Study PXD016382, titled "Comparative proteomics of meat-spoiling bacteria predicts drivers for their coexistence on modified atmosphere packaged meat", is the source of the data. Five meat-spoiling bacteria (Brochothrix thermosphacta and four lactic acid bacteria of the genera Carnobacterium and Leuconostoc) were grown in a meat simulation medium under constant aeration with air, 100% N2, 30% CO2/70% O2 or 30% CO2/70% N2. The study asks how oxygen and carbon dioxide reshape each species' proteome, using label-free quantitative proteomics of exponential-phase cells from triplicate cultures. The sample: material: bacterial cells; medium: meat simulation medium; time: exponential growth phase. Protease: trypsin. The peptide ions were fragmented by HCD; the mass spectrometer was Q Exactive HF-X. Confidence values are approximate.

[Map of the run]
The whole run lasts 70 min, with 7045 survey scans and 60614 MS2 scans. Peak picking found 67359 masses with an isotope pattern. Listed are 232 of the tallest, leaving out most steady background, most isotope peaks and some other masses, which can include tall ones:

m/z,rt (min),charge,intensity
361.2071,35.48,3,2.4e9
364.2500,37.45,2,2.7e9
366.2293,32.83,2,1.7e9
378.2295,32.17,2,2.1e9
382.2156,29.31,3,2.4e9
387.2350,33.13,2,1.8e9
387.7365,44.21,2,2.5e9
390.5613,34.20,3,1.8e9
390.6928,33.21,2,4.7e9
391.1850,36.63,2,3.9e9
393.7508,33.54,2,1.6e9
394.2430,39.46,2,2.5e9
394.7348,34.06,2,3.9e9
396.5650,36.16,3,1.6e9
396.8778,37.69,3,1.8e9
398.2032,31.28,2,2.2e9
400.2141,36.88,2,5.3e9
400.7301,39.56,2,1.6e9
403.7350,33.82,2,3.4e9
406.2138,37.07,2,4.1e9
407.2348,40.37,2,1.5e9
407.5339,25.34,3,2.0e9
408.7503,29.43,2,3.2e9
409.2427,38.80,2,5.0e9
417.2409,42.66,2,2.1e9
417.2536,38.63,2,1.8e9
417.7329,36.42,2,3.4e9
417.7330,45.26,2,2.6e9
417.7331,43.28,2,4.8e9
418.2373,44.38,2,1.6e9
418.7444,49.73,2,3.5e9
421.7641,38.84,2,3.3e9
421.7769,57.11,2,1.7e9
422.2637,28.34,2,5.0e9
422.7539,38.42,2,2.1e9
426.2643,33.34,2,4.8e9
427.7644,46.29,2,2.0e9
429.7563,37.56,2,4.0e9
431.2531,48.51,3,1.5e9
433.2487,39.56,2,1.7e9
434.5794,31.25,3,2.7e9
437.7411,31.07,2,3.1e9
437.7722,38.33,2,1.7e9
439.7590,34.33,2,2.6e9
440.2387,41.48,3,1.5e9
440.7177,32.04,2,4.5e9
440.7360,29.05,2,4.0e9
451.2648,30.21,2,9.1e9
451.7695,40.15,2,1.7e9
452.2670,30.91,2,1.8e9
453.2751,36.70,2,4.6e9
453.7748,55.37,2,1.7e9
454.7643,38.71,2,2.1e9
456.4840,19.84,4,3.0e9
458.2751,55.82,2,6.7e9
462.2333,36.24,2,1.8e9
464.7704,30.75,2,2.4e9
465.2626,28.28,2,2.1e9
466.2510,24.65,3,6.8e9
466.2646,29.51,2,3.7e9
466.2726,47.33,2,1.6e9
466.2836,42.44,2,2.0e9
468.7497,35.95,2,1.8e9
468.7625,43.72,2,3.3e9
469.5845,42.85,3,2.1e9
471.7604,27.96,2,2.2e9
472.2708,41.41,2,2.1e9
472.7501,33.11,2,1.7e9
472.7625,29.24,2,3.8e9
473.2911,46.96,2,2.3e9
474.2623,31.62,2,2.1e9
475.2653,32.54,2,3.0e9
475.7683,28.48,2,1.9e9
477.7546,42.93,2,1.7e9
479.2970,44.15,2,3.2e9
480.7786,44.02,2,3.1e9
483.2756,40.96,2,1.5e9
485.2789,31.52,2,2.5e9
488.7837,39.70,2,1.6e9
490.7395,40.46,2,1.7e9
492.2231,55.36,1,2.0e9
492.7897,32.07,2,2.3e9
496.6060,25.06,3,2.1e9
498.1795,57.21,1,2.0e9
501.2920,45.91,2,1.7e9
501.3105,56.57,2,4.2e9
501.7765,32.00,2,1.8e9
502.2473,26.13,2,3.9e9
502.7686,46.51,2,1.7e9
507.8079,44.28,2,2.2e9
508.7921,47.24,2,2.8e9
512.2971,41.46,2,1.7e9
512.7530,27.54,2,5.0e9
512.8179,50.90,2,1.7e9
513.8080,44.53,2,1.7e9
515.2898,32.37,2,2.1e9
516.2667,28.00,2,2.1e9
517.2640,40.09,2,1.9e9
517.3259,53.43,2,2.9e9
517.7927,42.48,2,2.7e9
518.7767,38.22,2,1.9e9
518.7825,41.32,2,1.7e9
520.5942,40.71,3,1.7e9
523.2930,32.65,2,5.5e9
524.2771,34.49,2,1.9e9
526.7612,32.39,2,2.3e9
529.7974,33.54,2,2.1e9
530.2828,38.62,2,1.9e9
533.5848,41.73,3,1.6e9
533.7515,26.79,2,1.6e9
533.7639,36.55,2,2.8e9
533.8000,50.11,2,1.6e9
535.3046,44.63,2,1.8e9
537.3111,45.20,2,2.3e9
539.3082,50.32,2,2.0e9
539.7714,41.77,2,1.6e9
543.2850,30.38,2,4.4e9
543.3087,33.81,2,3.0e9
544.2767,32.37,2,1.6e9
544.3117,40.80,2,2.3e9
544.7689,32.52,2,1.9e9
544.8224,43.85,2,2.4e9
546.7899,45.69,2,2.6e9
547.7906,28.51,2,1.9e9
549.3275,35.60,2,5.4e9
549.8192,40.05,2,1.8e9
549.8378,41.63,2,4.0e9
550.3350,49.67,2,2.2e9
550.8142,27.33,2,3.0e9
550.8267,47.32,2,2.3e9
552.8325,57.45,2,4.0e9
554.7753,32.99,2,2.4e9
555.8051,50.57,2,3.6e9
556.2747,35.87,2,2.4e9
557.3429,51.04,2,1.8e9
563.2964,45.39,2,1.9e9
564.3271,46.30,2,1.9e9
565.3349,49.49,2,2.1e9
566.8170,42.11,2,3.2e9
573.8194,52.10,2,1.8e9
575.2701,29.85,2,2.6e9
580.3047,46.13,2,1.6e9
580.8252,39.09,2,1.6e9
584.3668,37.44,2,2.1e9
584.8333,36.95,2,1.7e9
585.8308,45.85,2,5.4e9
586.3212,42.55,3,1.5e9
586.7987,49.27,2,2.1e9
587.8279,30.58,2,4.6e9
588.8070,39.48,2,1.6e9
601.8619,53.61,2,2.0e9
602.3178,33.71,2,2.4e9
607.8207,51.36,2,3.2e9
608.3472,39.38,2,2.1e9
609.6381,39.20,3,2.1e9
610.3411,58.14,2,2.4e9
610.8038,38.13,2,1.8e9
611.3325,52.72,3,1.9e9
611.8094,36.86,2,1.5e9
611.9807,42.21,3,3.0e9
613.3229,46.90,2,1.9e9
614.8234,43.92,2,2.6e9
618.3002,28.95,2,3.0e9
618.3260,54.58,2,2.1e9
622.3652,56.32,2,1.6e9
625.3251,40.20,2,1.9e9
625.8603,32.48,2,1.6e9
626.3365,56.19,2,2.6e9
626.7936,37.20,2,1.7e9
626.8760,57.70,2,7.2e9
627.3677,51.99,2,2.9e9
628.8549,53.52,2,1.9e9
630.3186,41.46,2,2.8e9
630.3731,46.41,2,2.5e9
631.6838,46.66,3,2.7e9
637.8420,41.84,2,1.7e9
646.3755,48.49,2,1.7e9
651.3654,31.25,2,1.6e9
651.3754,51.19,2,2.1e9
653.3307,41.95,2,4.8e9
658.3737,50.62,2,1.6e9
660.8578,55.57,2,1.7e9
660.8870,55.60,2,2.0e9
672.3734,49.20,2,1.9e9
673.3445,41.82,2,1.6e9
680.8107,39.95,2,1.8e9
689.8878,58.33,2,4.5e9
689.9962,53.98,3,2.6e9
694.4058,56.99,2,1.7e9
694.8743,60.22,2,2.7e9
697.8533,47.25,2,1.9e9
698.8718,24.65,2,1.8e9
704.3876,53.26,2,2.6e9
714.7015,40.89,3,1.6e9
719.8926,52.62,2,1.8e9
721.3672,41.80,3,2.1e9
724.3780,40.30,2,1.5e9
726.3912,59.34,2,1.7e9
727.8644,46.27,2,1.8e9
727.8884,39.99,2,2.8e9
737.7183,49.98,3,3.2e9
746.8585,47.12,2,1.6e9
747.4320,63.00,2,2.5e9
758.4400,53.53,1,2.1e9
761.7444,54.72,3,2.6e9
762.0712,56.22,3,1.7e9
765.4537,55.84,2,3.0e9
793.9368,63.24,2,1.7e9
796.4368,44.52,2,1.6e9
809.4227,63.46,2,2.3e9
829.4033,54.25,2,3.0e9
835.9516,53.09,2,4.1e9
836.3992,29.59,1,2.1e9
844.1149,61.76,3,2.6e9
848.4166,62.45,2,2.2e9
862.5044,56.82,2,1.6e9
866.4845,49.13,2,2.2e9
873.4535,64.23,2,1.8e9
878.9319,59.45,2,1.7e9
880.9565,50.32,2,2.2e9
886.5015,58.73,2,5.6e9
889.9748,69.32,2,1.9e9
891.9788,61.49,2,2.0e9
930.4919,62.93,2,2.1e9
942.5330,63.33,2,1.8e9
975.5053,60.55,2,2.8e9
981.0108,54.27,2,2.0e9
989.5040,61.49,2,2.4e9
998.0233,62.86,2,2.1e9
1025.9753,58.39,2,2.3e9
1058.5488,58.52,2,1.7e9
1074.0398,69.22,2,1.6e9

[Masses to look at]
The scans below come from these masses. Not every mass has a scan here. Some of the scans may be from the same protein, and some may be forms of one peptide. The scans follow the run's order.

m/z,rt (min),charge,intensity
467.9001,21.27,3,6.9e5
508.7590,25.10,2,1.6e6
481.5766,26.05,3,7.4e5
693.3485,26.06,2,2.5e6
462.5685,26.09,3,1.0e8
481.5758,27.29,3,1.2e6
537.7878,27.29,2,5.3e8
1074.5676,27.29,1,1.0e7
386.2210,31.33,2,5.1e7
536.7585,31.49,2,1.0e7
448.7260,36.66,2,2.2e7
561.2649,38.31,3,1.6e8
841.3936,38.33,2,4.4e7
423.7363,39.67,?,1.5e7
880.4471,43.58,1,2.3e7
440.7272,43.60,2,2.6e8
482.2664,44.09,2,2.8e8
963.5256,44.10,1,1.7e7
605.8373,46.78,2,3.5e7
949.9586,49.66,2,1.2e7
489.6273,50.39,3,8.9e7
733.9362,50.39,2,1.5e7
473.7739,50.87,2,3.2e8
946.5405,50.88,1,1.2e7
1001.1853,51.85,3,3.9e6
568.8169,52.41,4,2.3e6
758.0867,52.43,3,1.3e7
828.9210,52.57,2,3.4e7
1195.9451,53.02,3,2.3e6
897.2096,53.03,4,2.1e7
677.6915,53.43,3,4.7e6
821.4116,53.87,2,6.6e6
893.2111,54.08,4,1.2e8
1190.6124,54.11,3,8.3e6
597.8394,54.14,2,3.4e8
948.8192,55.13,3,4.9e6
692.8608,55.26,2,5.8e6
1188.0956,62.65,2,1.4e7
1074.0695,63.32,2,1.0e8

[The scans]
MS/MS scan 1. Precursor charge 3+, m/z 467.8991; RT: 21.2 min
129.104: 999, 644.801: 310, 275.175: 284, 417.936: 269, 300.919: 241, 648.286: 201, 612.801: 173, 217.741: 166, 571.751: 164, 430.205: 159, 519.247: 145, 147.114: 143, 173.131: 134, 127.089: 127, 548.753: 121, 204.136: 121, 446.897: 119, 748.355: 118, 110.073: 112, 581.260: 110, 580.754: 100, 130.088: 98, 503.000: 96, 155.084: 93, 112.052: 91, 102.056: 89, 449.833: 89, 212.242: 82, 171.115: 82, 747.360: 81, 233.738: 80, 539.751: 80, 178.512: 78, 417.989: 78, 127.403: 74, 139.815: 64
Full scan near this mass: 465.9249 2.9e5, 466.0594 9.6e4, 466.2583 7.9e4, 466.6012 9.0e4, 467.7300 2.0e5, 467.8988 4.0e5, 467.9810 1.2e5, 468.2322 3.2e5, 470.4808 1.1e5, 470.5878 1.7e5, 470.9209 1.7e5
Likeliest peptide: IKEM(ox)HVEEDAGK
Confidence: very high, 99%
Protein: Aspartyl/glutamyl-tRNA(Asn/Gln) amidotransferase subunit B (gatB, A0A9Q3XSN8)
Matched peaks: 147.114 y1+; 204.136 y2+; 275.175 y3+; 519.247 y5+; 648.286 y6+; 747.360 y7+; 580.754 y10++; 644.801 y11++; 430.205 y11+++; 129.104 y1-H2O+; 130.088 y1-NH3+; 548.753 y10-CH4SO++; 571.751 y10-H2O++; 612.801 y11-CH4SO++; 102.056 imm(E); 110.073 imm(H); 581.260 y10++ isotope

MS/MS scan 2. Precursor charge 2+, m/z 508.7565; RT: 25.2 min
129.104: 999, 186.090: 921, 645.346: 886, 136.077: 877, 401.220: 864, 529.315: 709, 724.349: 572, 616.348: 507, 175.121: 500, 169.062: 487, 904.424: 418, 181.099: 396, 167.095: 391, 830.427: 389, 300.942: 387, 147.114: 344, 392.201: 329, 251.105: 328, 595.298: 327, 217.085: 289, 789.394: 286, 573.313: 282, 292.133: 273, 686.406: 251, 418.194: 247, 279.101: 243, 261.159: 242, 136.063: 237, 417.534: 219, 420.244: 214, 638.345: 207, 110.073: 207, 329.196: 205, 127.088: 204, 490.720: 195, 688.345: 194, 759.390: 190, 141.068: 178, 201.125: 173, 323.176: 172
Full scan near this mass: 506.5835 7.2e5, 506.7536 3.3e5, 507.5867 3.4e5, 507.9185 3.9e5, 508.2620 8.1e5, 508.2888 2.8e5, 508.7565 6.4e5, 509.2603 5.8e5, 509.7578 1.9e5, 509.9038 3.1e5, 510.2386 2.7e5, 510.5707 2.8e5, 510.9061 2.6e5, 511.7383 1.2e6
Likeliest peptide: GQANPGVMNK selected as M+1
Confidence: high, 90%
Protein: Aspartyl/glutamyl-tRNA(Asn/Gln) amidotransferase subunit B (gatB, A0A9Q3XSN8)
Matched peaks: 147.114 y1+; 261.159 y2+; 392.201 y3+; 645.346 y6+; 323.176 y6++; 759.390 y7+; 830.427 y8+; 186.090 b2+; 129.104 y1-H2O+; 169.062 b2-NH3+

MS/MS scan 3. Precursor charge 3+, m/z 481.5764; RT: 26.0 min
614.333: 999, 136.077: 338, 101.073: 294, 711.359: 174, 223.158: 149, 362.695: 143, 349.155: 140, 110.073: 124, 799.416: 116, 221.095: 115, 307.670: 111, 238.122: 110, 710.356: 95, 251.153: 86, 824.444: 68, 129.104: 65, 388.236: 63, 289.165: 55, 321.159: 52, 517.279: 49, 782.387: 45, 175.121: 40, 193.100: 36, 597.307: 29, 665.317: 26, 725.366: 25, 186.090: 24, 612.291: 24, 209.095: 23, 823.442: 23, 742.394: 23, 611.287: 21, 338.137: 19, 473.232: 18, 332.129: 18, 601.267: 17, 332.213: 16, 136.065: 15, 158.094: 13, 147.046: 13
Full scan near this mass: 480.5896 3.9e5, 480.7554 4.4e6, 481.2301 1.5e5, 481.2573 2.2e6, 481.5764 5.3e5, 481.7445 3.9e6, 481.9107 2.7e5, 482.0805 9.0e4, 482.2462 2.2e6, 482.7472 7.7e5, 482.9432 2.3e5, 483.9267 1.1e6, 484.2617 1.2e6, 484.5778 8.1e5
Likeliest peptide: IKEMH(cam)VEEDAGK
Confidence: very low, 15%
Other contenders: QPVEASAGNGGSGGVR, very low, 10%; IKEM(cam)HVEEDAGK, very low, 5%; other, moderate, 70%
Protein: Aspartyl/glutamyl-tRNA(Asn/Gln) amidotransferase subunit B (gatB, A0A9Q3XSN8), if the peptide is right
Matched peaks for the first candidate: 601.267 y10++; 665.317 y11++; 129.104 y1-H2O+; 611.287 b10-H2O++; 110.073 imm(H)

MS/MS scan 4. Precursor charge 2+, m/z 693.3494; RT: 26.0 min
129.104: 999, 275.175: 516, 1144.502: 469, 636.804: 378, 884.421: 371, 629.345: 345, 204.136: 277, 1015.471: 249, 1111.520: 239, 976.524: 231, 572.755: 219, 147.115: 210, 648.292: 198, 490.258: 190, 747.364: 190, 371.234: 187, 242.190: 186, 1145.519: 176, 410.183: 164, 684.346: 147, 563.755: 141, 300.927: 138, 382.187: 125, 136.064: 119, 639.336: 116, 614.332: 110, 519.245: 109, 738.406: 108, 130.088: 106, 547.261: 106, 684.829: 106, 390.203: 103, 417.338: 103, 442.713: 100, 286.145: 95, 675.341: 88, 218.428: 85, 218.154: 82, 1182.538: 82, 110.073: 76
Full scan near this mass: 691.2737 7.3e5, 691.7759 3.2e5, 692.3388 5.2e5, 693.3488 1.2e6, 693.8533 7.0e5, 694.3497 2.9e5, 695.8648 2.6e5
Compared with scan 1, the neutral mass is about 15.99 Da lighter. Recurring here: scan 1's y1+, y2+, y3+, y5+, y6+ and y7+. Moved by the same mass, divided by the ion's charge: scan 1's y10++ to 572.755, y11++ to 636.804.
Likeliest peptide: IKEMHVEEDAGK
Confidence: very high, 99%
Protein: Aspartyl/glutamyl-tRNA(Asn/Gln) amidotransferase subunit B (gatB, A0A9Q3XSN8)
Matched peaks: 147.115 y1+; 204.136 y2+; 275.175 y3+; 390.203 y4+; 519.245 y5+; 648.292 y6+; 747.364 y7+; 884.421 y8+; 442.713 y8++; 1015.471 y9+; 1144.502 y10+; 572.755 y10++; 636.804 y11++; 242.190 b2+; 371.234 b3+; 639.336 b5+; 738.406 b6+; 1111.520 b9+; 129.104 y1-H2O+; 130.088 y1-NH3+; 563.755 y10-H2O++; 547.261 b9-H2O++; 684.346 prec-H2O++; 684.829 prec-NH3++; 110.073 imm(H)

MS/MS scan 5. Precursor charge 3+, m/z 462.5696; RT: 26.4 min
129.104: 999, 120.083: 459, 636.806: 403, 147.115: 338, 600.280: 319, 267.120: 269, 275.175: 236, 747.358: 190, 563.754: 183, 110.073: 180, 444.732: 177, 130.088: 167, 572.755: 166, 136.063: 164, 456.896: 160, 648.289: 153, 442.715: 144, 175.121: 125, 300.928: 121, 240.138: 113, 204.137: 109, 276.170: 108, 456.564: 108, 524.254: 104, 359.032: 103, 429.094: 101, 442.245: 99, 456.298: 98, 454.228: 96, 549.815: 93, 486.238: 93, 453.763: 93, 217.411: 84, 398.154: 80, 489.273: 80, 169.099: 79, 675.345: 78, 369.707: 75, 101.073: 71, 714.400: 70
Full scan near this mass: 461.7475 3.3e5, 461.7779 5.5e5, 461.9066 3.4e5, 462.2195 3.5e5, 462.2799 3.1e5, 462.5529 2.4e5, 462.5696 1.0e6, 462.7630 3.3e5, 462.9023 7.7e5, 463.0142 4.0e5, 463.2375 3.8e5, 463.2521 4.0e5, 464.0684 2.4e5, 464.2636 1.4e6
Same neutral mass as scan 4, at another charge and at about the same time. Shared peaks include that scan's y1+, y2+, y3+, y6+, y7+, y8++, y10++ and y11++.
Likeliest peptide: IKEMHVEEDAGK
Confidence: very high, 99%
Protein: Aspartyl/glutamyl-tRNA(Asn/Gln) amidotransferase subunit B (gatB, A0A9Q3XSN8)
Matched peaks: 147.115 y1+; 204.137 y2+; 275.175 y3+; 648.289 y6+; 747.358 y7+; 442.715 y8++; 572.755 y10++; 636.806 y11++; 369.707 b6++; 129.104 y1-H2O+; 130.088 y1-NH3+; 563.754 y10-H2O++; 456.564 prec-H2O+++; 456.896 prec-NH3+++; 398.154 EMH internal; 110.073 imm(H)

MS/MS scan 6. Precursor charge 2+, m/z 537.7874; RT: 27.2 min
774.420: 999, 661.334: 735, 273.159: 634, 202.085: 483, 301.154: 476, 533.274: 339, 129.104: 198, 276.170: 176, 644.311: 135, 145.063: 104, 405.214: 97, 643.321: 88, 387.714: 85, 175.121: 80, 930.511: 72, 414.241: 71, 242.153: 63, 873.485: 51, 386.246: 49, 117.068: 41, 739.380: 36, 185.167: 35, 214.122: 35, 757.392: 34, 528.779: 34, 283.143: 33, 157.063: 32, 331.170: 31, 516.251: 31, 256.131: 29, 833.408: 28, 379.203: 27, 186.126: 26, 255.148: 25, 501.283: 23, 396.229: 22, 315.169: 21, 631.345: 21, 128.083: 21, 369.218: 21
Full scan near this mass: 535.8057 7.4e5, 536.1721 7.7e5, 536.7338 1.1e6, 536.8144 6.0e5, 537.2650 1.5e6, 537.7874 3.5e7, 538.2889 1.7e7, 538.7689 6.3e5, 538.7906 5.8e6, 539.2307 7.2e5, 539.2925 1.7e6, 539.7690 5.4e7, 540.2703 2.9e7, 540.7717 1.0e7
Likeliest peptide: SGGVIQQETR
Confidence: very high, 99%
Protein: Aspartyl/glutamyl-tRNA(Asn/Gln) amidotransferase subunit B (gatB, A0A9Q3XSN8)
Matched peaks: 175.121 y1+; 276.170 y2+; 405.214 y3+; 533.274 y4+; 661.334 y5+; 331.170 y5++; 774.420 y6+; 387.714 y6++; 873.485 y7+; 930.511 y8+; 145.063 b2+; 202.085 b3+; 301.154 b4+; 414.241 b5+; 516.251 y4-NH3+; 643.321 y5-H2O+; 644.311 y5-NH3+; 757.392 y6-NH3+; 379.203 y6-NH3++; 283.143 b4-H2O+; 396.229 b5-H2O+; 117.068 a2+; 273.159 a4+; 386.246 a5+; 528.779 prec-H2O++; 214.122 GGV internal; 242.153 IQ internal

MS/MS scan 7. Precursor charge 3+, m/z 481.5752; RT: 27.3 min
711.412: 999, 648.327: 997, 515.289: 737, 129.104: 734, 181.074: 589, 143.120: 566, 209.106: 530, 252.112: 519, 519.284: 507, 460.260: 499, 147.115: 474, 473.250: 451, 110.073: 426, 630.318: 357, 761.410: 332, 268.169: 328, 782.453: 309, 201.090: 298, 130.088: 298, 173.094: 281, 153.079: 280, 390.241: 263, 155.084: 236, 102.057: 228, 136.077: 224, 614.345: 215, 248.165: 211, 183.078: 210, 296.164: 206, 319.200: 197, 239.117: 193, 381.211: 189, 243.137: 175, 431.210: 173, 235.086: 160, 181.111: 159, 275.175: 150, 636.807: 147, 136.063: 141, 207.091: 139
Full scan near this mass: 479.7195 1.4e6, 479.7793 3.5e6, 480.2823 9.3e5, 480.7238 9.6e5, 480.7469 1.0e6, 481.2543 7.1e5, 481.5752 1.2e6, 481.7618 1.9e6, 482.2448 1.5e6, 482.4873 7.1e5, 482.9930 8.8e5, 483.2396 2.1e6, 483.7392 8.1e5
Likeliest peptide: no reliable match

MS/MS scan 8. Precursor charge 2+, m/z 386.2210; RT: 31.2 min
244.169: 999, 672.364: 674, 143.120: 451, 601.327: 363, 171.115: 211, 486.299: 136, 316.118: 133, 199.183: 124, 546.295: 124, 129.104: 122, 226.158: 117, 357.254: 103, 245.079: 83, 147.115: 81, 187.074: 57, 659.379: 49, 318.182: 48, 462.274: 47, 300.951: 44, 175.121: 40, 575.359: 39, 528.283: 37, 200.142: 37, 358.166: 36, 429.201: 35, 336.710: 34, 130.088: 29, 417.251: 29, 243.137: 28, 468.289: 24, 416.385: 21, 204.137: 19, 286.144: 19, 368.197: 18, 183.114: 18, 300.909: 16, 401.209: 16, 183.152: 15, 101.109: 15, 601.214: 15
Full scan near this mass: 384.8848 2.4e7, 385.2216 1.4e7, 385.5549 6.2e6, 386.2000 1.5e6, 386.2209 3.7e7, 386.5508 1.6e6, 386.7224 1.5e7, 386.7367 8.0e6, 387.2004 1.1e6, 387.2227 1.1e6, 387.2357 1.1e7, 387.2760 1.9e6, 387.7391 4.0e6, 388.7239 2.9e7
Likeliest peptide: VADELPK
Confidence: very high, 99%
Protein: Aspartyl/glutamyl-tRNA(Asn/Gln) amidotransferase subunit B (gatB, A0A9Q3XSN8)
Matched peaks: 147.115 y1+; 244.169 y2+; 357.254 y3+; 486.299 y4+; 601.327 y5+; 672.364 y6+; 171.115 b2+; 286.144 b3+; 129.104 y1-H2O+; 130.088 y1-NH3+; 226.158 y2-H2O+; 468.289 y4-H2O+; 143.120 a2+; 187.074 AD internal; 243.137 EL internal; 245.079 DE internal; 316.118 ADE internal; 358.166 DEL internal; 429.201 ADEL internal; 101.109 imm(K)

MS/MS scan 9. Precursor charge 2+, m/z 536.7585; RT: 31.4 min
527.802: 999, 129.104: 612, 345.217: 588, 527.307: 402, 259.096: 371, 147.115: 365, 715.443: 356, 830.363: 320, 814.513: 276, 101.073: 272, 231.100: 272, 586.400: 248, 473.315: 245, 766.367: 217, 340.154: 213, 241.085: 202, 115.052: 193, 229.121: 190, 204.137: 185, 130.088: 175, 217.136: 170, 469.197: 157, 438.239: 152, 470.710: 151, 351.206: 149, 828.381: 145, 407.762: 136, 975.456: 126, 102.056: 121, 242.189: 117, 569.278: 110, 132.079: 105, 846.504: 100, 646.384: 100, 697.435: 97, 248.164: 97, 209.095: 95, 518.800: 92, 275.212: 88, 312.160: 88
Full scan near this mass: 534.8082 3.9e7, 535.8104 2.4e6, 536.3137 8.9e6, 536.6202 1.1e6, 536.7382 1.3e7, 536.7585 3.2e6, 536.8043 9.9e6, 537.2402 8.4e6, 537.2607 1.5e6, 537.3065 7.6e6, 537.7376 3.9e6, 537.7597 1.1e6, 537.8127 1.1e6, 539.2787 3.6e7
Likeliest peptide: PFGSSEYGTK
Confidence: moderate, 75%
Other contenders: other, very low, 25%
Protein: Aspartyl/glutamyl-tRNA(Asn/Gln) amidotransferase subunit B (gatB, A0A9Q3XSN8), if the peptide is right
Matched peaks: 147.115 y1+; 248.164 y2+; 828.381 y8+; 975.456 y9+; 129.104 y1-H2O+; 130.088 y1-NH3+; 217.136 a2+; 102.056 imm(E)

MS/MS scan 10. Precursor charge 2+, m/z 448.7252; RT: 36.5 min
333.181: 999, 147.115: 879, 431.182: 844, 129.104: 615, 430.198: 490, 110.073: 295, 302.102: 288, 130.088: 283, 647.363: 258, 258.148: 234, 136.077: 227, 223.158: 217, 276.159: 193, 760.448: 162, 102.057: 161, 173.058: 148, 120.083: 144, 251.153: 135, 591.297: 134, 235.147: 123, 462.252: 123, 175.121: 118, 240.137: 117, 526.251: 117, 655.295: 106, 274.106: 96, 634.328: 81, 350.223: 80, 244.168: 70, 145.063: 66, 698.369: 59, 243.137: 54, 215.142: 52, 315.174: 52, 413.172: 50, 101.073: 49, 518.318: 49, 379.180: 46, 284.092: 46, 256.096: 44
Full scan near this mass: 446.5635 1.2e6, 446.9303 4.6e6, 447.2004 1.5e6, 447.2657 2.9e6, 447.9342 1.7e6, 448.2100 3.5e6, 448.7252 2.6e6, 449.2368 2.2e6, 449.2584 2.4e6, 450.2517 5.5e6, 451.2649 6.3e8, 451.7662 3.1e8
Likeliest peptide: GAIEFGM(ox)R
Confidence: high, 90%
Protein: Aspartyl/glutamyl-tRNA(Asn/Gln) amidotransferase subunit B (gatB, A0A9Q3XSN8)
Matched peaks: 175.121 y1+; 379.180 y3+; 526.251 y4+; 655.295 y5+; 101.073 a2+; 120.083 imm(F)

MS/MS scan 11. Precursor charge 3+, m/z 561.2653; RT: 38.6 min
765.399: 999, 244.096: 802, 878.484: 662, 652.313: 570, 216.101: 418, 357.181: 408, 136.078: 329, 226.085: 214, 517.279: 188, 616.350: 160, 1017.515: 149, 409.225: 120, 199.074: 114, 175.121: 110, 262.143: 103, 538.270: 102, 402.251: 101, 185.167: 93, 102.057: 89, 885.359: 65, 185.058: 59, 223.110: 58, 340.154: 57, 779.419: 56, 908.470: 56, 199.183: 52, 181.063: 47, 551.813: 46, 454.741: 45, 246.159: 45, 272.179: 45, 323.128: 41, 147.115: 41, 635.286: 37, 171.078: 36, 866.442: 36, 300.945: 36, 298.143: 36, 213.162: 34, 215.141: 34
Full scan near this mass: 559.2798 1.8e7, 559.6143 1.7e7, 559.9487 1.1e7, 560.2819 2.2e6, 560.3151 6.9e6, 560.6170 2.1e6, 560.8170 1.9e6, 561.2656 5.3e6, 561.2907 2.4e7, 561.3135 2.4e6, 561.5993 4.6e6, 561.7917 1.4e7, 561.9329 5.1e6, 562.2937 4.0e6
Likeliest peptide: NTHGADGYSYVDLNR
Confidence: very high, 99%
Protein: Aspartyl/glutamyl-tRNA(Asn/Gln) amidotransferase subunit B (gatB, A0A9Q3XSN8)
Matched peaks: 175.121 y1+; 402.251 y3+; 517.279 y4+; 616.350 y5+; 779.419 y6+; 866.442 y7+; 216.101 b2+; 199.074 b2-NH3+; 885.359 b9-H2O+; 136.078 imm(Y)
Another precursor seems to contribute: NEIINEYAR/2 at m/z 561.29, with 244.096 b2+; 246.159 y2+; 357.181 b3+; 409.225 y3+; 538.270 y4+; 652.313 y5+; 765.399 y6+; 878.484 y7+

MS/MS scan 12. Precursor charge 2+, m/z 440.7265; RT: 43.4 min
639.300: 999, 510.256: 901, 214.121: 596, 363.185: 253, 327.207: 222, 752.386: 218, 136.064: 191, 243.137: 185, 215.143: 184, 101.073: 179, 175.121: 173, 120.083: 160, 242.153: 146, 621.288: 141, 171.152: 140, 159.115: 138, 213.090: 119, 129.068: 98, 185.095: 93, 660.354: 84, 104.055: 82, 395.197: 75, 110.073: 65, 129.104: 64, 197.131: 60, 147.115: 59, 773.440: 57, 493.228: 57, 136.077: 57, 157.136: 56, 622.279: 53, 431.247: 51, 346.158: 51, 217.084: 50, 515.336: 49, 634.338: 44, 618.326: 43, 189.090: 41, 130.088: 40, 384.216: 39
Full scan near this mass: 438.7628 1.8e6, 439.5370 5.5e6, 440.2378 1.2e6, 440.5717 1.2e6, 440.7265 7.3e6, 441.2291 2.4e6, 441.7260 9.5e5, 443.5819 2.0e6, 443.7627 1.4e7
Compared with scan 10, the neutral mass is about 16.00 Da lighter. The peaks in common include scan 10's y1+. Shifted by that mass: that scan's y3+ to 363.185, y4+ to 510.256, y5+ to 639.300.
Likeliest peptide: GAIEFGMR
Confidence: very high, 99%
Protein: Aspartyl/glutamyl-tRNA(Asn/Gln) amidotransferase subunit B (gatB, A0A9Q3XSN8)
Matched peaks: 175.121 y1+; 363.185 y3+; 510.256 y4+; 639.300 y5+; 752.386 y6+; 129.068 b2+; 242.153 b3+; 346.158 y3-NH3+; 493.228 y4-NH3+; 621.288 y5-H2O+; 622.279 y5-NH3+; 101.073 a2+; 215.143 IE-CO internal; 243.137 IE internal; 104.055 imm(M); 120.083 imm(F)

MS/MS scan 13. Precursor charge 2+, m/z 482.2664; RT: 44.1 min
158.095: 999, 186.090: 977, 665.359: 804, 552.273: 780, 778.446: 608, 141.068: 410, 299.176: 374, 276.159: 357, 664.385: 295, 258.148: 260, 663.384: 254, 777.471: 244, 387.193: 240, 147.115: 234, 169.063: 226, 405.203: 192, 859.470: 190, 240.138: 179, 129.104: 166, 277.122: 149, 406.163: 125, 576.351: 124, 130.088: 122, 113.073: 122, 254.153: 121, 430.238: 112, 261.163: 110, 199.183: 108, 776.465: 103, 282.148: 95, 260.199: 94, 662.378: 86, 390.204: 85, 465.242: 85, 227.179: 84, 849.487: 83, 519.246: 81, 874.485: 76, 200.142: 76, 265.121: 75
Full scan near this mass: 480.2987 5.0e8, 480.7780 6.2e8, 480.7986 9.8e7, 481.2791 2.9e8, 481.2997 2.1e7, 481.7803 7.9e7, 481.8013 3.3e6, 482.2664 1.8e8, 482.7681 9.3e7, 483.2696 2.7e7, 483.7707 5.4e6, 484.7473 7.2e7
Likeliest peptide: NALIFEEK
Confidence: very high, 99%
Protein: Aspartyl/glutamyl-tRNA(Asn/Gln) amidotransferase subunit B (gatB, A0A9Q3XSN8)
Matched peaks: 147.115 y1+; 276.159 y2+; 405.203 y3+; 552.273 y4+; 665.359 y5+; 778.446 y6+; 849.487 y7+; 186.090 b2+; 299.176 b3+; 129.104 y1-H2O+; 130.088 y1-NH3+; 258.148 y2-H2O+; 387.193 y3-H2O+; 169.063 b2-NH3+; 282.148 b3-NH3+; 158.095 a2+; 199.183 LI-CO internal; 227.179 LI internal; 261.163 IF internal; 277.122 FE internal

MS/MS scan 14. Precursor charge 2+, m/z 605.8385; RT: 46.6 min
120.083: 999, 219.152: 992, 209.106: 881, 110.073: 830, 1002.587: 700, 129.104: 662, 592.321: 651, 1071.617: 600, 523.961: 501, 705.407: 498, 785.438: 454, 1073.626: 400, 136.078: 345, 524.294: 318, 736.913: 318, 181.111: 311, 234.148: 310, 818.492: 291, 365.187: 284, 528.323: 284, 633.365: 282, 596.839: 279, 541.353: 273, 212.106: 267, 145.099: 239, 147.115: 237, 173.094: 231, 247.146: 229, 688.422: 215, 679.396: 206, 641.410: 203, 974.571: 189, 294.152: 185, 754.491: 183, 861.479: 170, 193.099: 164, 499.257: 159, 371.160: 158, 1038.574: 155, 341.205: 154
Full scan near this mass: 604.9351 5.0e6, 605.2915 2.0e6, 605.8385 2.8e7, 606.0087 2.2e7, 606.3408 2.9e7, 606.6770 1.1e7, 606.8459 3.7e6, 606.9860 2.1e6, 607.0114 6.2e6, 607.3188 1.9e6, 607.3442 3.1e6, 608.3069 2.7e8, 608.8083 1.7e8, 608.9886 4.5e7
Likeliest peptide: ATGYLIGQLM(ox)K
Confidence: very high, 99%
Protein: Aspartyl/glutamyl-tRNA(Asn/Gln) amidotransferase subunit B (gatB, A0A9Q3XSN8)
Matched peaks: 147.115 y1+; 294.152 y2+; 592.321 y5+; 705.407 y6+; 818.492 y7+; 1038.574 y9+; 173.094 b2+; 129.104 y1-H2O+; 528.323 y5-CH4SO+; 641.410 y6-CH4SO+; 754.491 y7-CH4SO+; 212.106 b3-H2O+; 145.099 a2+; 136.078 imm(Y)
Another precursor seems to contribute: HASNLFPIVGR/2 at m/z 605.84, with 209.106 b2+; 541.353 y5+; 688.422 y6+; 1002.587 y9+; 1073.626 y10+

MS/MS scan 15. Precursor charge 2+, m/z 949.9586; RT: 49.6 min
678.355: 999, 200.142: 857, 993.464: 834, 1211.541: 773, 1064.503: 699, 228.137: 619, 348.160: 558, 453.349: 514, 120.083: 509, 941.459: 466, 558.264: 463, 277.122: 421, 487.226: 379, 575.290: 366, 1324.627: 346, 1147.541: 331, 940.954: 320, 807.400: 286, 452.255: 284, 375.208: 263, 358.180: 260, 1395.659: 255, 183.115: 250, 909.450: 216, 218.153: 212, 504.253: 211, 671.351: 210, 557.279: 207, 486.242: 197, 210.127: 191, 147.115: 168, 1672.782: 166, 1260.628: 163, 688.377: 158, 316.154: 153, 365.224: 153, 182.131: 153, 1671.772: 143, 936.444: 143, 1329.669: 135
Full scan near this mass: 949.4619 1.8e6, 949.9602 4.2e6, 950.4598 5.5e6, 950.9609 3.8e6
Likeliest peptide: QVFEAIM(ox)AGEEPESFAK
Confidence: very high, 99%
Protein: Aspartyl/glutamyl-tRNA(Asn/Gln) amidotransferase subunit B (gatB, A0A9Q3XSN8)
Matched peaks: 147.115 y1+; 218.153 y2+; 365.224 y3+; 452.255 y4+; 678.355 y6+; 807.400 y7+; 936.444 y8+; 993.464 y9+; 1064.503 y10+; 1211.541 y11+; 1324.627 y12+; 1395.659 y13+; 1671.772 y15+; 228.137 b2+; 375.208 b3+; 504.253 b4+; 575.290 b5+; 688.377 b6+; 1147.541 y11-CH4SO+; 1260.628 y12-CH4SO+; 210.127 b2-H2O+; 358.180 b3-NH3+; 486.242 b4-H2O+; 487.226 b4-NH3+; 557.279 b5-H2O+; 558.264 b5-NH3+; 671.351 b6-NH3+; 200.142 a2+; 940.954 prec-H2O++; 277.122 FE internal; 348.160 FEA internal; 120.083 imm(F); 941.459 prec-H2O++ isotope; 1672.782 y15+ isotope

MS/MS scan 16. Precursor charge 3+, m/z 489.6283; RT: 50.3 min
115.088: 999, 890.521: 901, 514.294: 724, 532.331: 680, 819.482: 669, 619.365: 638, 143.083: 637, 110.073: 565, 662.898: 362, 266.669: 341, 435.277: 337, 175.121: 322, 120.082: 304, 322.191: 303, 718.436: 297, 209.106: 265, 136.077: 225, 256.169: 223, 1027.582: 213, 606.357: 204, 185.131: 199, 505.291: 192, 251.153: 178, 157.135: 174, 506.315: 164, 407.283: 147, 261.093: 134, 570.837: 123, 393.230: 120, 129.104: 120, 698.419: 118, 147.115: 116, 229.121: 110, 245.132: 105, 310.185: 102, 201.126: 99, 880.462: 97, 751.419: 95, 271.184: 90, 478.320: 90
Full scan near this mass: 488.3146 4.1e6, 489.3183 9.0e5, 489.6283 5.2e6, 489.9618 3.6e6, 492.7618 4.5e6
Likeliest peptide: AALALHATVSPFIR
Confidence: very high, 99%
Protein: Aspartyl/glutamyl-tRNA(Asn/Gln) amidotransferase subunit B (gatB, A0A9Q3XSN8)
Matched peaks: 175.121 y1+; 435.277 y3+; 532.331 y4+; 266.669 y4++; 619.365 y5+; 310.185 y5++; 718.436 y6+; 819.482 y7+; 890.521 y8+; 1027.582 y9+; 514.294 y9++; 570.837 y10++; 606.357 y11++; 662.898 y12++; 698.419 y13++; 143.083 b2+; 256.169 b3+; 505.291 y9-H2O++; 115.088 a2+; 157.135 AL-CO internal; 185.131 AL internal; 201.126 TV internal; 209.106 HA internal; 245.132 PF internal; 251.153 LH internal; 322.191 ALH internal; 393.230 ALHA internal; 110.073 imm(H); 120.082 imm(F)

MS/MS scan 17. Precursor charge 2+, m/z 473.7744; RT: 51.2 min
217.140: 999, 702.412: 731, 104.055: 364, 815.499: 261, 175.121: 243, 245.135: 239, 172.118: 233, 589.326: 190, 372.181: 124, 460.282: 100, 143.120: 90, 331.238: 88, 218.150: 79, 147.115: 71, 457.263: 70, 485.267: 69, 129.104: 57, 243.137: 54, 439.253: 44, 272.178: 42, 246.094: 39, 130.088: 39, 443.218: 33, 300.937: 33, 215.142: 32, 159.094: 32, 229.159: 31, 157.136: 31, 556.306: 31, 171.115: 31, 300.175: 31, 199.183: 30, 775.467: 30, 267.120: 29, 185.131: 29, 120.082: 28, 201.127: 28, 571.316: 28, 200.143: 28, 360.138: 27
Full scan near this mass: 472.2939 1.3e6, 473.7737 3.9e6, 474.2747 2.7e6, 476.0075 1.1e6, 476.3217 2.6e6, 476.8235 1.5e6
Likeliest peptide: MLLEELAK
Confidence: very high, 99%
Protein: Aspartyl/glutamyl-tRNA(Asn/Gln) amidotransferase subunit B (gatB, A0A9Q3XSN8)
Matched peaks: 147.115 y1+; 218.150 y2+; 331.238 y3+; 460.282 y4+; 589.326 y5+; 702.412 y6+; 815.499 y7+; 245.135 b2+; 129.104 y1-H2O+; 130.088 y1-NH3+; 200.143 y2-H2O+; 201.127 y2-NH3+; 571.316 y5-H2O+; 217.140 a2+; 157.136 LA-CO internal; 185.131 LA internal; 215.142 LE-CO internal; 243.137 LE internal; 372.181 LEE internal; 443.218 EELA internal; 485.267 LLEE internal; 104.055 imm(M)

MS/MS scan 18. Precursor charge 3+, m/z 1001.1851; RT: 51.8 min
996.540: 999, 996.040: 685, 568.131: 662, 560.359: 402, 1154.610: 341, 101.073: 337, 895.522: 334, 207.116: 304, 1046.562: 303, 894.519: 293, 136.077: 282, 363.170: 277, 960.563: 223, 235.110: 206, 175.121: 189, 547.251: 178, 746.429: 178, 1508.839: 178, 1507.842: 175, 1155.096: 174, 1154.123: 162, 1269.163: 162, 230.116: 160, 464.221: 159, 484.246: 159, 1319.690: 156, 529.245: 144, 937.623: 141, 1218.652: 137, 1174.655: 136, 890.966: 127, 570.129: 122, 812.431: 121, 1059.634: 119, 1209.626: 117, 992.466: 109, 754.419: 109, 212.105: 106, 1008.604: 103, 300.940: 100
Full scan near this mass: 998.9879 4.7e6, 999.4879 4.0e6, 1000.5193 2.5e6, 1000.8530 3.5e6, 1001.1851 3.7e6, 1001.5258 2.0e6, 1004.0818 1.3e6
Likeliest peptide: AYQTTQSQTPLGTN(deam)GYLDVTLADGTVKR selected as M+2
Confidence: high, 90%
Protein: Aspartyl/glutamyl-tRNA(Asn/Gln) amidotransferase subunit B (gatB, A0A9Q3XSN8)
Matched peaks: 175.121 y1+; 560.359 y5+; 746.429 y7+; 960.563 y9+; 1059.634 y10+; 1174.655 y11+; 1507.842 y14+; 754.419 y14++; 890.966 y17++; 996.040 y19++; 1046.562 y20++; 1154.123 y22++; 235.110 b2+; 363.170 b3+; 464.221 b4+; 1209.626 y23-NH3++; 547.251 b5-H2O+; 207.116 a2+; 212.105 QT-H2O internal; 230.116 QT internal; 484.246 PLGTN(deam) internal; 101.073 imm(Q); 136.077 imm(Y); 996.540 y19++ isotope; 1508.839 y14+ isotope

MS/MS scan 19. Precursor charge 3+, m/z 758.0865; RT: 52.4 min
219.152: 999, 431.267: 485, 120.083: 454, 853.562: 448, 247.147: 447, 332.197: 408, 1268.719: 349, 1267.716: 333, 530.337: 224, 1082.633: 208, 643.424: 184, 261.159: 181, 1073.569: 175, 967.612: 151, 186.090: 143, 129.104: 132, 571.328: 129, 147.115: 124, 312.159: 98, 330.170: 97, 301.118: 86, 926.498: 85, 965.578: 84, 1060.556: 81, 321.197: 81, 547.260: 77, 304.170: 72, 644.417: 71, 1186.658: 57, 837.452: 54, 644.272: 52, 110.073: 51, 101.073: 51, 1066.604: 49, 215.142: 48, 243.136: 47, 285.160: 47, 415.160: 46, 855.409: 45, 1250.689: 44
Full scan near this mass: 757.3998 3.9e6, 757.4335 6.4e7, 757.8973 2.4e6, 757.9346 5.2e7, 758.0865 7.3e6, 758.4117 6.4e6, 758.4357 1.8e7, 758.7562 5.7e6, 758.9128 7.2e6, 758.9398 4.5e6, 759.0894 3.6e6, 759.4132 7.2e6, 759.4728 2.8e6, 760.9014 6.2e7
Likeliest peptide: HQIELQDTQLTPVHLAGMIK
Confidence: low, 60%
Other contenders: other, low, 40%
Protein: Aspartyl/glutamyl-tRNA(Asn/Gln) amidotransferase subunit B (gatB, A0A9Q3XSN8), if the peptide is right
Matched peaks: 147.115 y1+; 965.578 y9+; 1066.604 y10+; 547.260 b9++; 129.104 y1-H2O+; 110.073 imm(H)

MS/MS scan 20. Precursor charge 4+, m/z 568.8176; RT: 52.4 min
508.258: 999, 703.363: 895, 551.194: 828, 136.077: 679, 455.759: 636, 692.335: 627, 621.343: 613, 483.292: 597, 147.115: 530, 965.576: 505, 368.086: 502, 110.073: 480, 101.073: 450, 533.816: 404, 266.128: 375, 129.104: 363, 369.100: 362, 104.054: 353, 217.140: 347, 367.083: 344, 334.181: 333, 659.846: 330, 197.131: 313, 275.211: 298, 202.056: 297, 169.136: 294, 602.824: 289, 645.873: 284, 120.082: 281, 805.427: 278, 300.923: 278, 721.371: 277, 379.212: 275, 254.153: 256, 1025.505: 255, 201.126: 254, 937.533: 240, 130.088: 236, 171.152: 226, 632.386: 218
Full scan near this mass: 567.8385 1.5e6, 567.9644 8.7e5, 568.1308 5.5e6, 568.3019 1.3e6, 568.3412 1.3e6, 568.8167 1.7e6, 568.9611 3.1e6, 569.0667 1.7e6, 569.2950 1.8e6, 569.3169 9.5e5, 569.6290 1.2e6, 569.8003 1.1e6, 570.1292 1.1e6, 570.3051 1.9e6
Likeliest peptide: HQIELQDTQLTPVHLAGMIK
Confidence: high, 90%
Protein: Aspartyl/glutamyl-tRNA(Asn/Gln) amidotransferase subunit B (gatB, A0A9Q3XSN8)
Matched peaks: 147.115 y1+; 632.386 y6+; 965.576 y9+; 483.292 y9++; 533.816 y10++; 266.128 b2+; 379.212 b3+; 508.258 b4+; 621.343 b5+; 129.104 y1-H2O+; 130.088 y1-NH3+; 645.873 y12-NH3++; 101.073 imm(Q); 104.054 imm(M); 110.073 imm(H)

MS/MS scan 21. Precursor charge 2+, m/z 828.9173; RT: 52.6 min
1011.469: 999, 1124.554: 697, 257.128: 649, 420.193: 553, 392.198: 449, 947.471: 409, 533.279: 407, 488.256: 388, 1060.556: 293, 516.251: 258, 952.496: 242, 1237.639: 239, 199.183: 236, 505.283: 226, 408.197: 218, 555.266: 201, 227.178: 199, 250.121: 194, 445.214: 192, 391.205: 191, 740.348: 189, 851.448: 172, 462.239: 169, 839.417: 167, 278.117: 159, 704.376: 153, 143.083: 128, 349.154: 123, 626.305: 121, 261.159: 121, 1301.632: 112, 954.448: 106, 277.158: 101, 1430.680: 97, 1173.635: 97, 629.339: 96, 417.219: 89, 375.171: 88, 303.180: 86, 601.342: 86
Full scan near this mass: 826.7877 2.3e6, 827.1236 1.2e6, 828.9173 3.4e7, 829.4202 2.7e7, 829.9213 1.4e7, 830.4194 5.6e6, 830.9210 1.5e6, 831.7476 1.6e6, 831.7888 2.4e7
Likeliest peptide: AANYLIGDVNAFM(ox)NK
Confidence: very high, 99%
Protein: Aspartyl/glutamyl-tRNA(Asn/Gln) amidotransferase subunit B (gatB, A0A9Q3XSN8)
Matched peaks: 261.159 y2+; 408.197 y3+; 555.266 y4+; 626.305 y5+; 740.348 y6+; 839.417 y7+; 954.448 y8+; 1011.469 y9+; 1124.554 y10+; 1237.639 y11+; 143.083 b2+; 257.128 b3+; 420.193 b4+; 533.279 b5+; 947.471 y9-CH4SO+; 1060.556 y10-CH4SO+; 1173.635 y11-CH4SO+; 516.251 b5-NH3+; 629.339 b6-NH3+; 392.198 a4+; 505.283 a5+; 250.121 NY-CO internal; 277.158 YL internal; 278.117 NY internal; 349.154 ANY internal; 391.205 NYL internal; 462.239 ANYL internal
Another precursor seems to contribute: LLEDSFTFSSQVGAR/2 at m/z 828.92, with 227.178 b2+; 303.180 y3+; 704.376 y7+; 851.448 y8+; 952.496 y9+; 1301.632 y12+; 1430.680 y13+

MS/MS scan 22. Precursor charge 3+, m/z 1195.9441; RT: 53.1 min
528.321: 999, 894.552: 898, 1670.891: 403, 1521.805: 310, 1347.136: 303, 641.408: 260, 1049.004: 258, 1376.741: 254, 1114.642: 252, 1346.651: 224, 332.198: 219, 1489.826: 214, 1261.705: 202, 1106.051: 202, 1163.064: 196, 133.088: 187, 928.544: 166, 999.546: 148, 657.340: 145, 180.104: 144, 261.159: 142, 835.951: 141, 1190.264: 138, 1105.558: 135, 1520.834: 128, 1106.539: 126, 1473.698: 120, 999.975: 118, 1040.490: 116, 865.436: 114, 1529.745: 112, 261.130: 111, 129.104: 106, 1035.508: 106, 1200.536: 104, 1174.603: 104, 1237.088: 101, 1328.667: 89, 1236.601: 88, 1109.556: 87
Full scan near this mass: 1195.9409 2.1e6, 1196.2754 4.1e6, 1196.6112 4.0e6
Likeliest peptide: LM(ox)SPSPVHYGDKPNENTNVIDFGYPGVLPVANK
Confidence: high, 90%
Protein: Aspartyl/glutamyl-tRNA(Asn/Gln) amidotransferase subunit B (gatB, A0A9Q3XSN8)
Matched peaks: 261.159 y2+; 332.198 y3+; 528.321 y5+; 641.408 y6+; 894.552 y9+; 1114.642 y11+; 1261.705 y12+; 1376.741 y13+; 1489.826 y14+; 261.130 b2+; 865.436 b8+; 1049.004 b19++; 1163.064 b21++; 1236.601 b22++; 1346.651 b24++; 1529.745 b28++; 129.104 y1-H2O+; 1040.490 b19-NH3++; 1190.264 prec-NH3+++

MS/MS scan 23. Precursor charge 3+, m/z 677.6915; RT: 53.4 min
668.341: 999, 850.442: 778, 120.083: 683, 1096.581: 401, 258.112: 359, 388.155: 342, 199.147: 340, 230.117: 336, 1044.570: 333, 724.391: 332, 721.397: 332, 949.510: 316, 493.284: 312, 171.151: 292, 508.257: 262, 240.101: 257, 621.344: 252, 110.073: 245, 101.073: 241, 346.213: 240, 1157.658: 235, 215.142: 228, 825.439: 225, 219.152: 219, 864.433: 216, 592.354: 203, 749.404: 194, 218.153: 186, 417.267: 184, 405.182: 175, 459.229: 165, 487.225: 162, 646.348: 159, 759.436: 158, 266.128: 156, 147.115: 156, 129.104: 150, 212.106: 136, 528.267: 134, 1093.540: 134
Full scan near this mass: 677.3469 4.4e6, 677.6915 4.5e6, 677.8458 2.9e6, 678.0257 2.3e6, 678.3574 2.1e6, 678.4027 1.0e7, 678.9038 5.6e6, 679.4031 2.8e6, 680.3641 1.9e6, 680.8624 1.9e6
Relative to scan 20, this peptide measures about 241.19 Da lighter. Shared peaks include scan 20's b2+, b4+ and b5+. Moved by the same mass: that scan's y9+ to 724.391 (y7+ here).
Likeliest peptide: HQIELQDTQLTPVHLAGM
Confidence: very high, 99%
Protein: Aspartyl/glutamyl-tRNA(Asn/Gln) amidotransferase subunit B (gatB, A0A9Q3XSN8)
Matched peaks: 528.267 y5+; 724.391 y7+; 825.439 y8+; 266.128 b2+; 508.257 b4+; 621.344 b5+; 749.404 b6+; 864.433 b7+; 1093.540 b9+; 101.073 imm(Q); 110.073 imm(H)

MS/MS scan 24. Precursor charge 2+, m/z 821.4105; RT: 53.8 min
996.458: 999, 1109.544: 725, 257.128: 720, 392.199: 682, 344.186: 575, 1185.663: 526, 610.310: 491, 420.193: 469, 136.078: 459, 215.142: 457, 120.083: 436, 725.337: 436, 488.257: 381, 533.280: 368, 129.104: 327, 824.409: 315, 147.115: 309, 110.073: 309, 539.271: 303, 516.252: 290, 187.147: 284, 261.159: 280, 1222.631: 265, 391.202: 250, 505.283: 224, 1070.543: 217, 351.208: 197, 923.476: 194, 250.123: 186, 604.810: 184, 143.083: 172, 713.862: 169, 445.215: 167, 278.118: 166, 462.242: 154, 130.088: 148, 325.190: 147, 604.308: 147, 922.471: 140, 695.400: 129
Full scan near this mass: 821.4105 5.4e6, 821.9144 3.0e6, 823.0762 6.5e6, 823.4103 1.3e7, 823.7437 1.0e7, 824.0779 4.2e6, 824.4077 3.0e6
Against scan 21, this peptide measures about 15.01 Da lighter. The peaks in common include that scan's b2+, b3+, b4+, b5+ and y2+. Shifted by that mass: that scan's y6+ to 725.337, y7+ to 824.409, y9+ to 996.458, y10+ to 1109.544, y11+ to 1222.631.
Likeliest peptide: AANYLIGDVN(deam)AFMNK
Confidence: very high, 99%
Protein: Aspartyl/glutamyl-tRNA(Asn/Gln) amidotransferase subunit B (gatB, A0A9Q3XSN8)
Matched peaks: 147.115 y1+; 261.159 y2+; 392.199 y3+; 539.271 y4+; 610.310 y5+; 725.337 y6+; 824.409 y7+; 996.458 y9+; 1109.544 y10+; 1222.631 y11+; 143.083 b2+; 257.128 b3+; 420.193 b4+; 533.280 b5+; 129.104 y1-H2O+; 130.088 y1-NH3+; 516.252 b5-NH3+; 505.283 a5+; 250.123 NY-CO internal; 278.118 NY internal; 391.202 NYL internal; 462.242 ANYL internal; 120.083 imm(F); 136.078 imm(Y)

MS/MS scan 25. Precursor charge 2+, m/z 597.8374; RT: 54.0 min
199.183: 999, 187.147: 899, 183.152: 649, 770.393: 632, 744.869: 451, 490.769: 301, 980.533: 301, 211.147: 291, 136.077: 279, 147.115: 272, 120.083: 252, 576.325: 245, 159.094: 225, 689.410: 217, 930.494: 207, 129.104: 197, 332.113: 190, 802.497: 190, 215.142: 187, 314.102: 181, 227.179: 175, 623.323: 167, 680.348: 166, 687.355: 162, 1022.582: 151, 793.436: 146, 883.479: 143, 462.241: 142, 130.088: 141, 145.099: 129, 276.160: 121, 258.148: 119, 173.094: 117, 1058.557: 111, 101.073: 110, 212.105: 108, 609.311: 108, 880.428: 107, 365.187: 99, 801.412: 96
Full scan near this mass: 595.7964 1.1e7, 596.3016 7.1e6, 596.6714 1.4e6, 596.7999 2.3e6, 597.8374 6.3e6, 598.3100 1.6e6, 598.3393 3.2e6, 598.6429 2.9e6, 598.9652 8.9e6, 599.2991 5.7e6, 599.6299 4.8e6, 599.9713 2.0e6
Compared with scan 14, this peptide measures about 16.00 Da lighter. The peaks in common include that scan's b2+ and y1+. Shifted by that mass: that scan's y5+ to 576.325, y6+ to 689.410, y7+ to 802.497, y9+ to 1022.582.
Likeliest peptide: ATGYLIGQLMK
Confidence: high, 95%
Protein: Aspartyl/glutamyl-tRNA(Asn/Gln) amidotransferase subunit B (gatB, A0A9Q3XSN8)
Matched peaks: 147.115 y1+; 576.325 y5+; 689.410 y6+; 802.497 y7+; 1022.582 y9+; 173.094 b2+; 129.104 y1-H2O+; 130.088 y1-NH3+; 212.105 b3-H2O+; 145.099 a2+; 101.073 imm(Q); 136.077 imm(Y)
Another precursor seems to contribute: TLPIFFQNSK/2 at m/z 597.83, with 215.142 b2+; 623.323 y5+; 770.393 y6+; 883.479 y7+; 980.533 y8+

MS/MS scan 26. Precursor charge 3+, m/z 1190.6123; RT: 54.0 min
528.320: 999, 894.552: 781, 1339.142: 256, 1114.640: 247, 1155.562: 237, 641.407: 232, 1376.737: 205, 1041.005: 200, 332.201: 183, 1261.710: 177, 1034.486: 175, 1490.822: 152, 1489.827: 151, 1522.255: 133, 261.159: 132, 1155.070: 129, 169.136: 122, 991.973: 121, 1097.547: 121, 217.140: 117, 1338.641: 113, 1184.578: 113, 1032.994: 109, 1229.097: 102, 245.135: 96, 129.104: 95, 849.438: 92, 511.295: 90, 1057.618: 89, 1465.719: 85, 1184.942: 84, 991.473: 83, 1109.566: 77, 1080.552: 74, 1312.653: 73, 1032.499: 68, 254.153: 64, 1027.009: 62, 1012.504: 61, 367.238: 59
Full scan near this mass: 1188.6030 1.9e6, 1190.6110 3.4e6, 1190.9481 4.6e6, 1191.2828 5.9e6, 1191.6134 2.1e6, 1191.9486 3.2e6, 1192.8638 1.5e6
Against scan 22, this peptide measures about 16.00 Da lighter. Recurring here: that scan's y3+, y5+, y6+, y9+, y11+, y12+, y13+ and y14+. Shifted by that mass, divided by the ion's charge: scan 22's b2+ to 245.135, b8+ to 849.438, b19++ to 1041.005, b21++ to 1155.070, b24++ to 1338.641.
Likeliest peptide: LMSPSPVHYGDKPNENTNVIDFGYPGVLPVANK
Confidence: high, 90%
Protein: Aspartyl/glutamyl-tRNA(Asn/Gln) amidotransferase subunit B (gatB, A0A9Q3XSN8)
Matched peaks: 261.159 y2+; 332.201 y3+; 528.320 y5+; 641.407 y6+; 894.552 y9+; 1057.618 y10+; 1114.640 y11+; 1261.710 y12+; 1376.737 y13+; 1489.827 y14+; 245.135 b2+; 849.438 b8+; 1012.504 b9+; 1312.653 b12+; 991.473 b18++; 1041.005 b19++; 1097.547 b20++; 1155.070 b21++; 1338.641 b24++; 129.104 y1-H2O+; 511.295 y5-NH3+; 1032.499 b19-NH3++; 217.140 a2+; 1184.942 prec-NH3+++; 254.153 PGV internal; 367.238 PGVL internal; 991.973 b18++ isotope; 1032.994 b19-NH3++ isotope; 1155.562 b21++ isotope; 1339.142 b24++ isotope; 1490.822 y14+ isotope

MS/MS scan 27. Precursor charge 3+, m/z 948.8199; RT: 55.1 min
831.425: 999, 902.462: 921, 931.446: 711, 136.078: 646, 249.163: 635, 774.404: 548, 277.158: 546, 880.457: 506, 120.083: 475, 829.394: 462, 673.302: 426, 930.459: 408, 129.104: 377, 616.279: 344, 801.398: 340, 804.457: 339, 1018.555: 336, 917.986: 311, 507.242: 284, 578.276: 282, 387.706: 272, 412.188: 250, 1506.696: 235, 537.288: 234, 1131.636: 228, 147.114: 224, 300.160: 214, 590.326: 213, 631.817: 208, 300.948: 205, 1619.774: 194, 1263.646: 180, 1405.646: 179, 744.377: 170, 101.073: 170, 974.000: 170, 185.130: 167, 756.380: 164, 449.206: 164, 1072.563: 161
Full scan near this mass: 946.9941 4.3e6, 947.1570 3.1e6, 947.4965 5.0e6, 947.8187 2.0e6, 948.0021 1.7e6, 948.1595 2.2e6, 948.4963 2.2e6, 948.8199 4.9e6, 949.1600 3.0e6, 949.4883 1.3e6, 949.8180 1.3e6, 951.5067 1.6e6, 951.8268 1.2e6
Likeliest peptide: AYQTTQSQTPLGTN(deam)GYLDVTLADGTVK selected as M+1
Confidence: low, 60%
Other contenders: other, low, 40%
Protein: Aspartyl/glutamyl-tRNA(Asn/Gln) amidotransferase subunit B (gatB, A0A9Q3XSN8), if the peptide is right
Matched peaks: 147.114 y1+; 590.326 y6+; 804.457 y8+; 1018.555 y10+; 1131.636 y11+; 917.986 y18++; 129.104 y1-H2O+; 101.073 imm(Q); 136.078 imm(Y)

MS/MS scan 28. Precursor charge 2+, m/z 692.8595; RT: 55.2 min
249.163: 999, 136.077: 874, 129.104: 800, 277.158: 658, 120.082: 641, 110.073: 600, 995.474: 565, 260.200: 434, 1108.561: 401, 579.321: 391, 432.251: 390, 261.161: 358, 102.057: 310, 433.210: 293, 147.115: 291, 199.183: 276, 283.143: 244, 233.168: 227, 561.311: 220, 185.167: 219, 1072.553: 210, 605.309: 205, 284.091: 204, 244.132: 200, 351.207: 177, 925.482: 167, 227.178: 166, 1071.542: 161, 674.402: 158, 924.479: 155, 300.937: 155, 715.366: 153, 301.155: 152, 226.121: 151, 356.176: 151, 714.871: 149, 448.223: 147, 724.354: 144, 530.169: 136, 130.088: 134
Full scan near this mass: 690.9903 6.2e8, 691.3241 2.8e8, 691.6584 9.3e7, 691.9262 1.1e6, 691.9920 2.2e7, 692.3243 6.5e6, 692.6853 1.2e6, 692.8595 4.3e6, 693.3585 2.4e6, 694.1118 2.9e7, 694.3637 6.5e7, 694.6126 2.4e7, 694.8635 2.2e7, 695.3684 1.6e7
Likeliest peptide: YLIGDVNAFMNK
Confidence: high, 90%
Protein: Aspartyl/glutamyl-tRNA(Asn/Gln) amidotransferase subunit B (gatB, A0A9Q3XSN8)
Matched peaks: 147.115 y1+; 261.161 y2+; 724.354 y6+; 995.474 y9+; 1108.561 y10+; 277.158 b2+; 129.104 y1-H2O+; 130.088 y1-NH3+; 244.132 y2-NH3+; 249.163 a2+; 120.082 imm(F); 136.077 imm(Y)

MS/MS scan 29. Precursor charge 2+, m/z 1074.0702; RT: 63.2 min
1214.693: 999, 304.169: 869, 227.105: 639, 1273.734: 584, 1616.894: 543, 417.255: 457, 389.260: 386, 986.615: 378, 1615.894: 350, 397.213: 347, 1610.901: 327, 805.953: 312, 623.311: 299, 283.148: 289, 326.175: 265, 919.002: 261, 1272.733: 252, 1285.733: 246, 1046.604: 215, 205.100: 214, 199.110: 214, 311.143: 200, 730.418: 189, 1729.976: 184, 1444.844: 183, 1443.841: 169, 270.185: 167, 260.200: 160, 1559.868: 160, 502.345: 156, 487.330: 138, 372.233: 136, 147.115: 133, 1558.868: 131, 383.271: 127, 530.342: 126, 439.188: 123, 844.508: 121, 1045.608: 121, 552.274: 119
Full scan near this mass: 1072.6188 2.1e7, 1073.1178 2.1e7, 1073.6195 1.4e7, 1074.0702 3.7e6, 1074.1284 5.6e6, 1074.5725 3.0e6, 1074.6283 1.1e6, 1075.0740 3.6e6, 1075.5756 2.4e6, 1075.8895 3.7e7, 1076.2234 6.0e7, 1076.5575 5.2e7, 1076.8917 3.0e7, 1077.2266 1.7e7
Likeliest peptide: YFPEPDLAPITIDQTWIK
Confidence: high, 90%
Protein: Aspartyl/glutamyl-tRNA(Asn/Gln) amidotransferase subunit B (gatB, A0A9Q3XSN8)
Matched peaks: 147.115 y1+; 260.200 y2+; 1214.693 y10+; 1285.733 y11+; 1610.901 y14+; 805.953 y14++; 919.002 y16++; 311.143 b2+; 283.148 a2+; 326.175 PDL internal; 397.213 PDLA internal; 439.188 PEPD internal; 552.274 PEPDL internal; 623.311 PEPDLA internal

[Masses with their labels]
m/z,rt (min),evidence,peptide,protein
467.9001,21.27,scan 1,IKEM(ox)HVEEDAGK,gatB
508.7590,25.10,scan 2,GQANPGVMNK selected as M+1,gatB
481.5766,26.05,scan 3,IKEMH(cam)VEEDAGK (only a guess),"gatB, if the peptide is right"
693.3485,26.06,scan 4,IKEMHVEEDAGK,gatB
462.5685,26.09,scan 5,IKEMHVEEDAGK,gatB
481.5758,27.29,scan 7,unknown,-
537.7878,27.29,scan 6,SGGVIQQETR,gatB
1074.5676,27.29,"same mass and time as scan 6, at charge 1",SGGVIQQETR,gatB
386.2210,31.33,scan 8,VADELPK,gatB
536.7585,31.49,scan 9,PFGSSEYGTK (uncertain),"gatB, if the peptide is right"
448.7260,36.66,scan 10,GAIEFGM(ox)R,gatB
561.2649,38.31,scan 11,NTHGADGYSYVDLNR,gatB
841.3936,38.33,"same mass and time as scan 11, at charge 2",NTHGADGYSYVDLNR,gatB
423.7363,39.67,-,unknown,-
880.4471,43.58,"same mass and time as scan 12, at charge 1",GAIEFGMR,gatB
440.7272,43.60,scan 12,GAIEFGMR,gatB
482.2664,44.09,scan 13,NALIFEEK,gatB
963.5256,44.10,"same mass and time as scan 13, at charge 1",NALIFEEK,gatB
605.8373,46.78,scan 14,ATGYLIGQLM(ox)K,gatB
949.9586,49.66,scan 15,QVFEAIM(ox)AGEEPESFAK,gatB
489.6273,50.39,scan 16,AALALHATVSPFIR,gatB
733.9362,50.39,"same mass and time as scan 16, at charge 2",AALALHATVSPFIR,gatB
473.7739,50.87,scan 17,MLLEELAK,gatB
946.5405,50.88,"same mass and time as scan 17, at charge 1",MLLEELAK,gatB
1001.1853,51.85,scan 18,AYQTTQSQTPLGTN(deam)GYLDVTLADGTVKR selected as M+2,gatB
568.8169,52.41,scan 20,HQIELQDTQLTPVHLAGMIK,gatB
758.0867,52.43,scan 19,HQIELQDTQLTPVHLAGMIK (uncertain),"gatB, if the peptide is right"
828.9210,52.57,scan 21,AANYLIGDVNAFM(ox)NK,gatB
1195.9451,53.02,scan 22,LM(ox)SPSPVHYGDKPNENTNVIDFGYPGVLPVANK,gatB
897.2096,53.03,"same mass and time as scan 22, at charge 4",LM(ox)SPSPVHYGDKPNENTNVIDFGYPGVLPVANK,gatB
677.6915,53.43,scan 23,HQIELQDTQLTPVHLAGM,gatB
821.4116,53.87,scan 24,AANYLIGDVN(deam)AFMNK,gatB
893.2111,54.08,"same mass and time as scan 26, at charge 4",LMSPSPVHYGDKPNENTNVIDFGYPGVLPVANK,gatB
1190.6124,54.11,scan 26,LMSPSPVHYGDKPNENTNVIDFGYPGVLPVANK,gatB
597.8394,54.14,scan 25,ATGYLIGQLMK,gatB
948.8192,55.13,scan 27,AYQTTQSQTPLGTN(deam)GYLDVTLADGTVK selected as M+1 (uncertain),"gatB, if the peptide is right"
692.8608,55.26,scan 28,YLIGDVNAFMNK,gatB
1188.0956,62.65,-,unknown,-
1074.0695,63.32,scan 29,YFPEPDLAPITIDQTWIK,gatB

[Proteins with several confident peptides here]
- Scans 1, 2, 4, 5, 6, 8, 10, 11, 12, 13, 14, 15, 16, 17, 18, 20, 21, 22, 23, 24, 25, 26, 28 and 29: 18 peptides of Aspartyl/glutamyl-tRNA(Asn/Gln) amidotransferase subunit B (gatB, A0A9Q3XSN8). These scans cover residues 24-78, 92-119, 122-148, 227-234, 242-251, 274-291, 293-299, 345-379, 393-409, 447-457 and 461-478 of its 479 residues. Scans 3, 9, 19 and 27 may belong here too.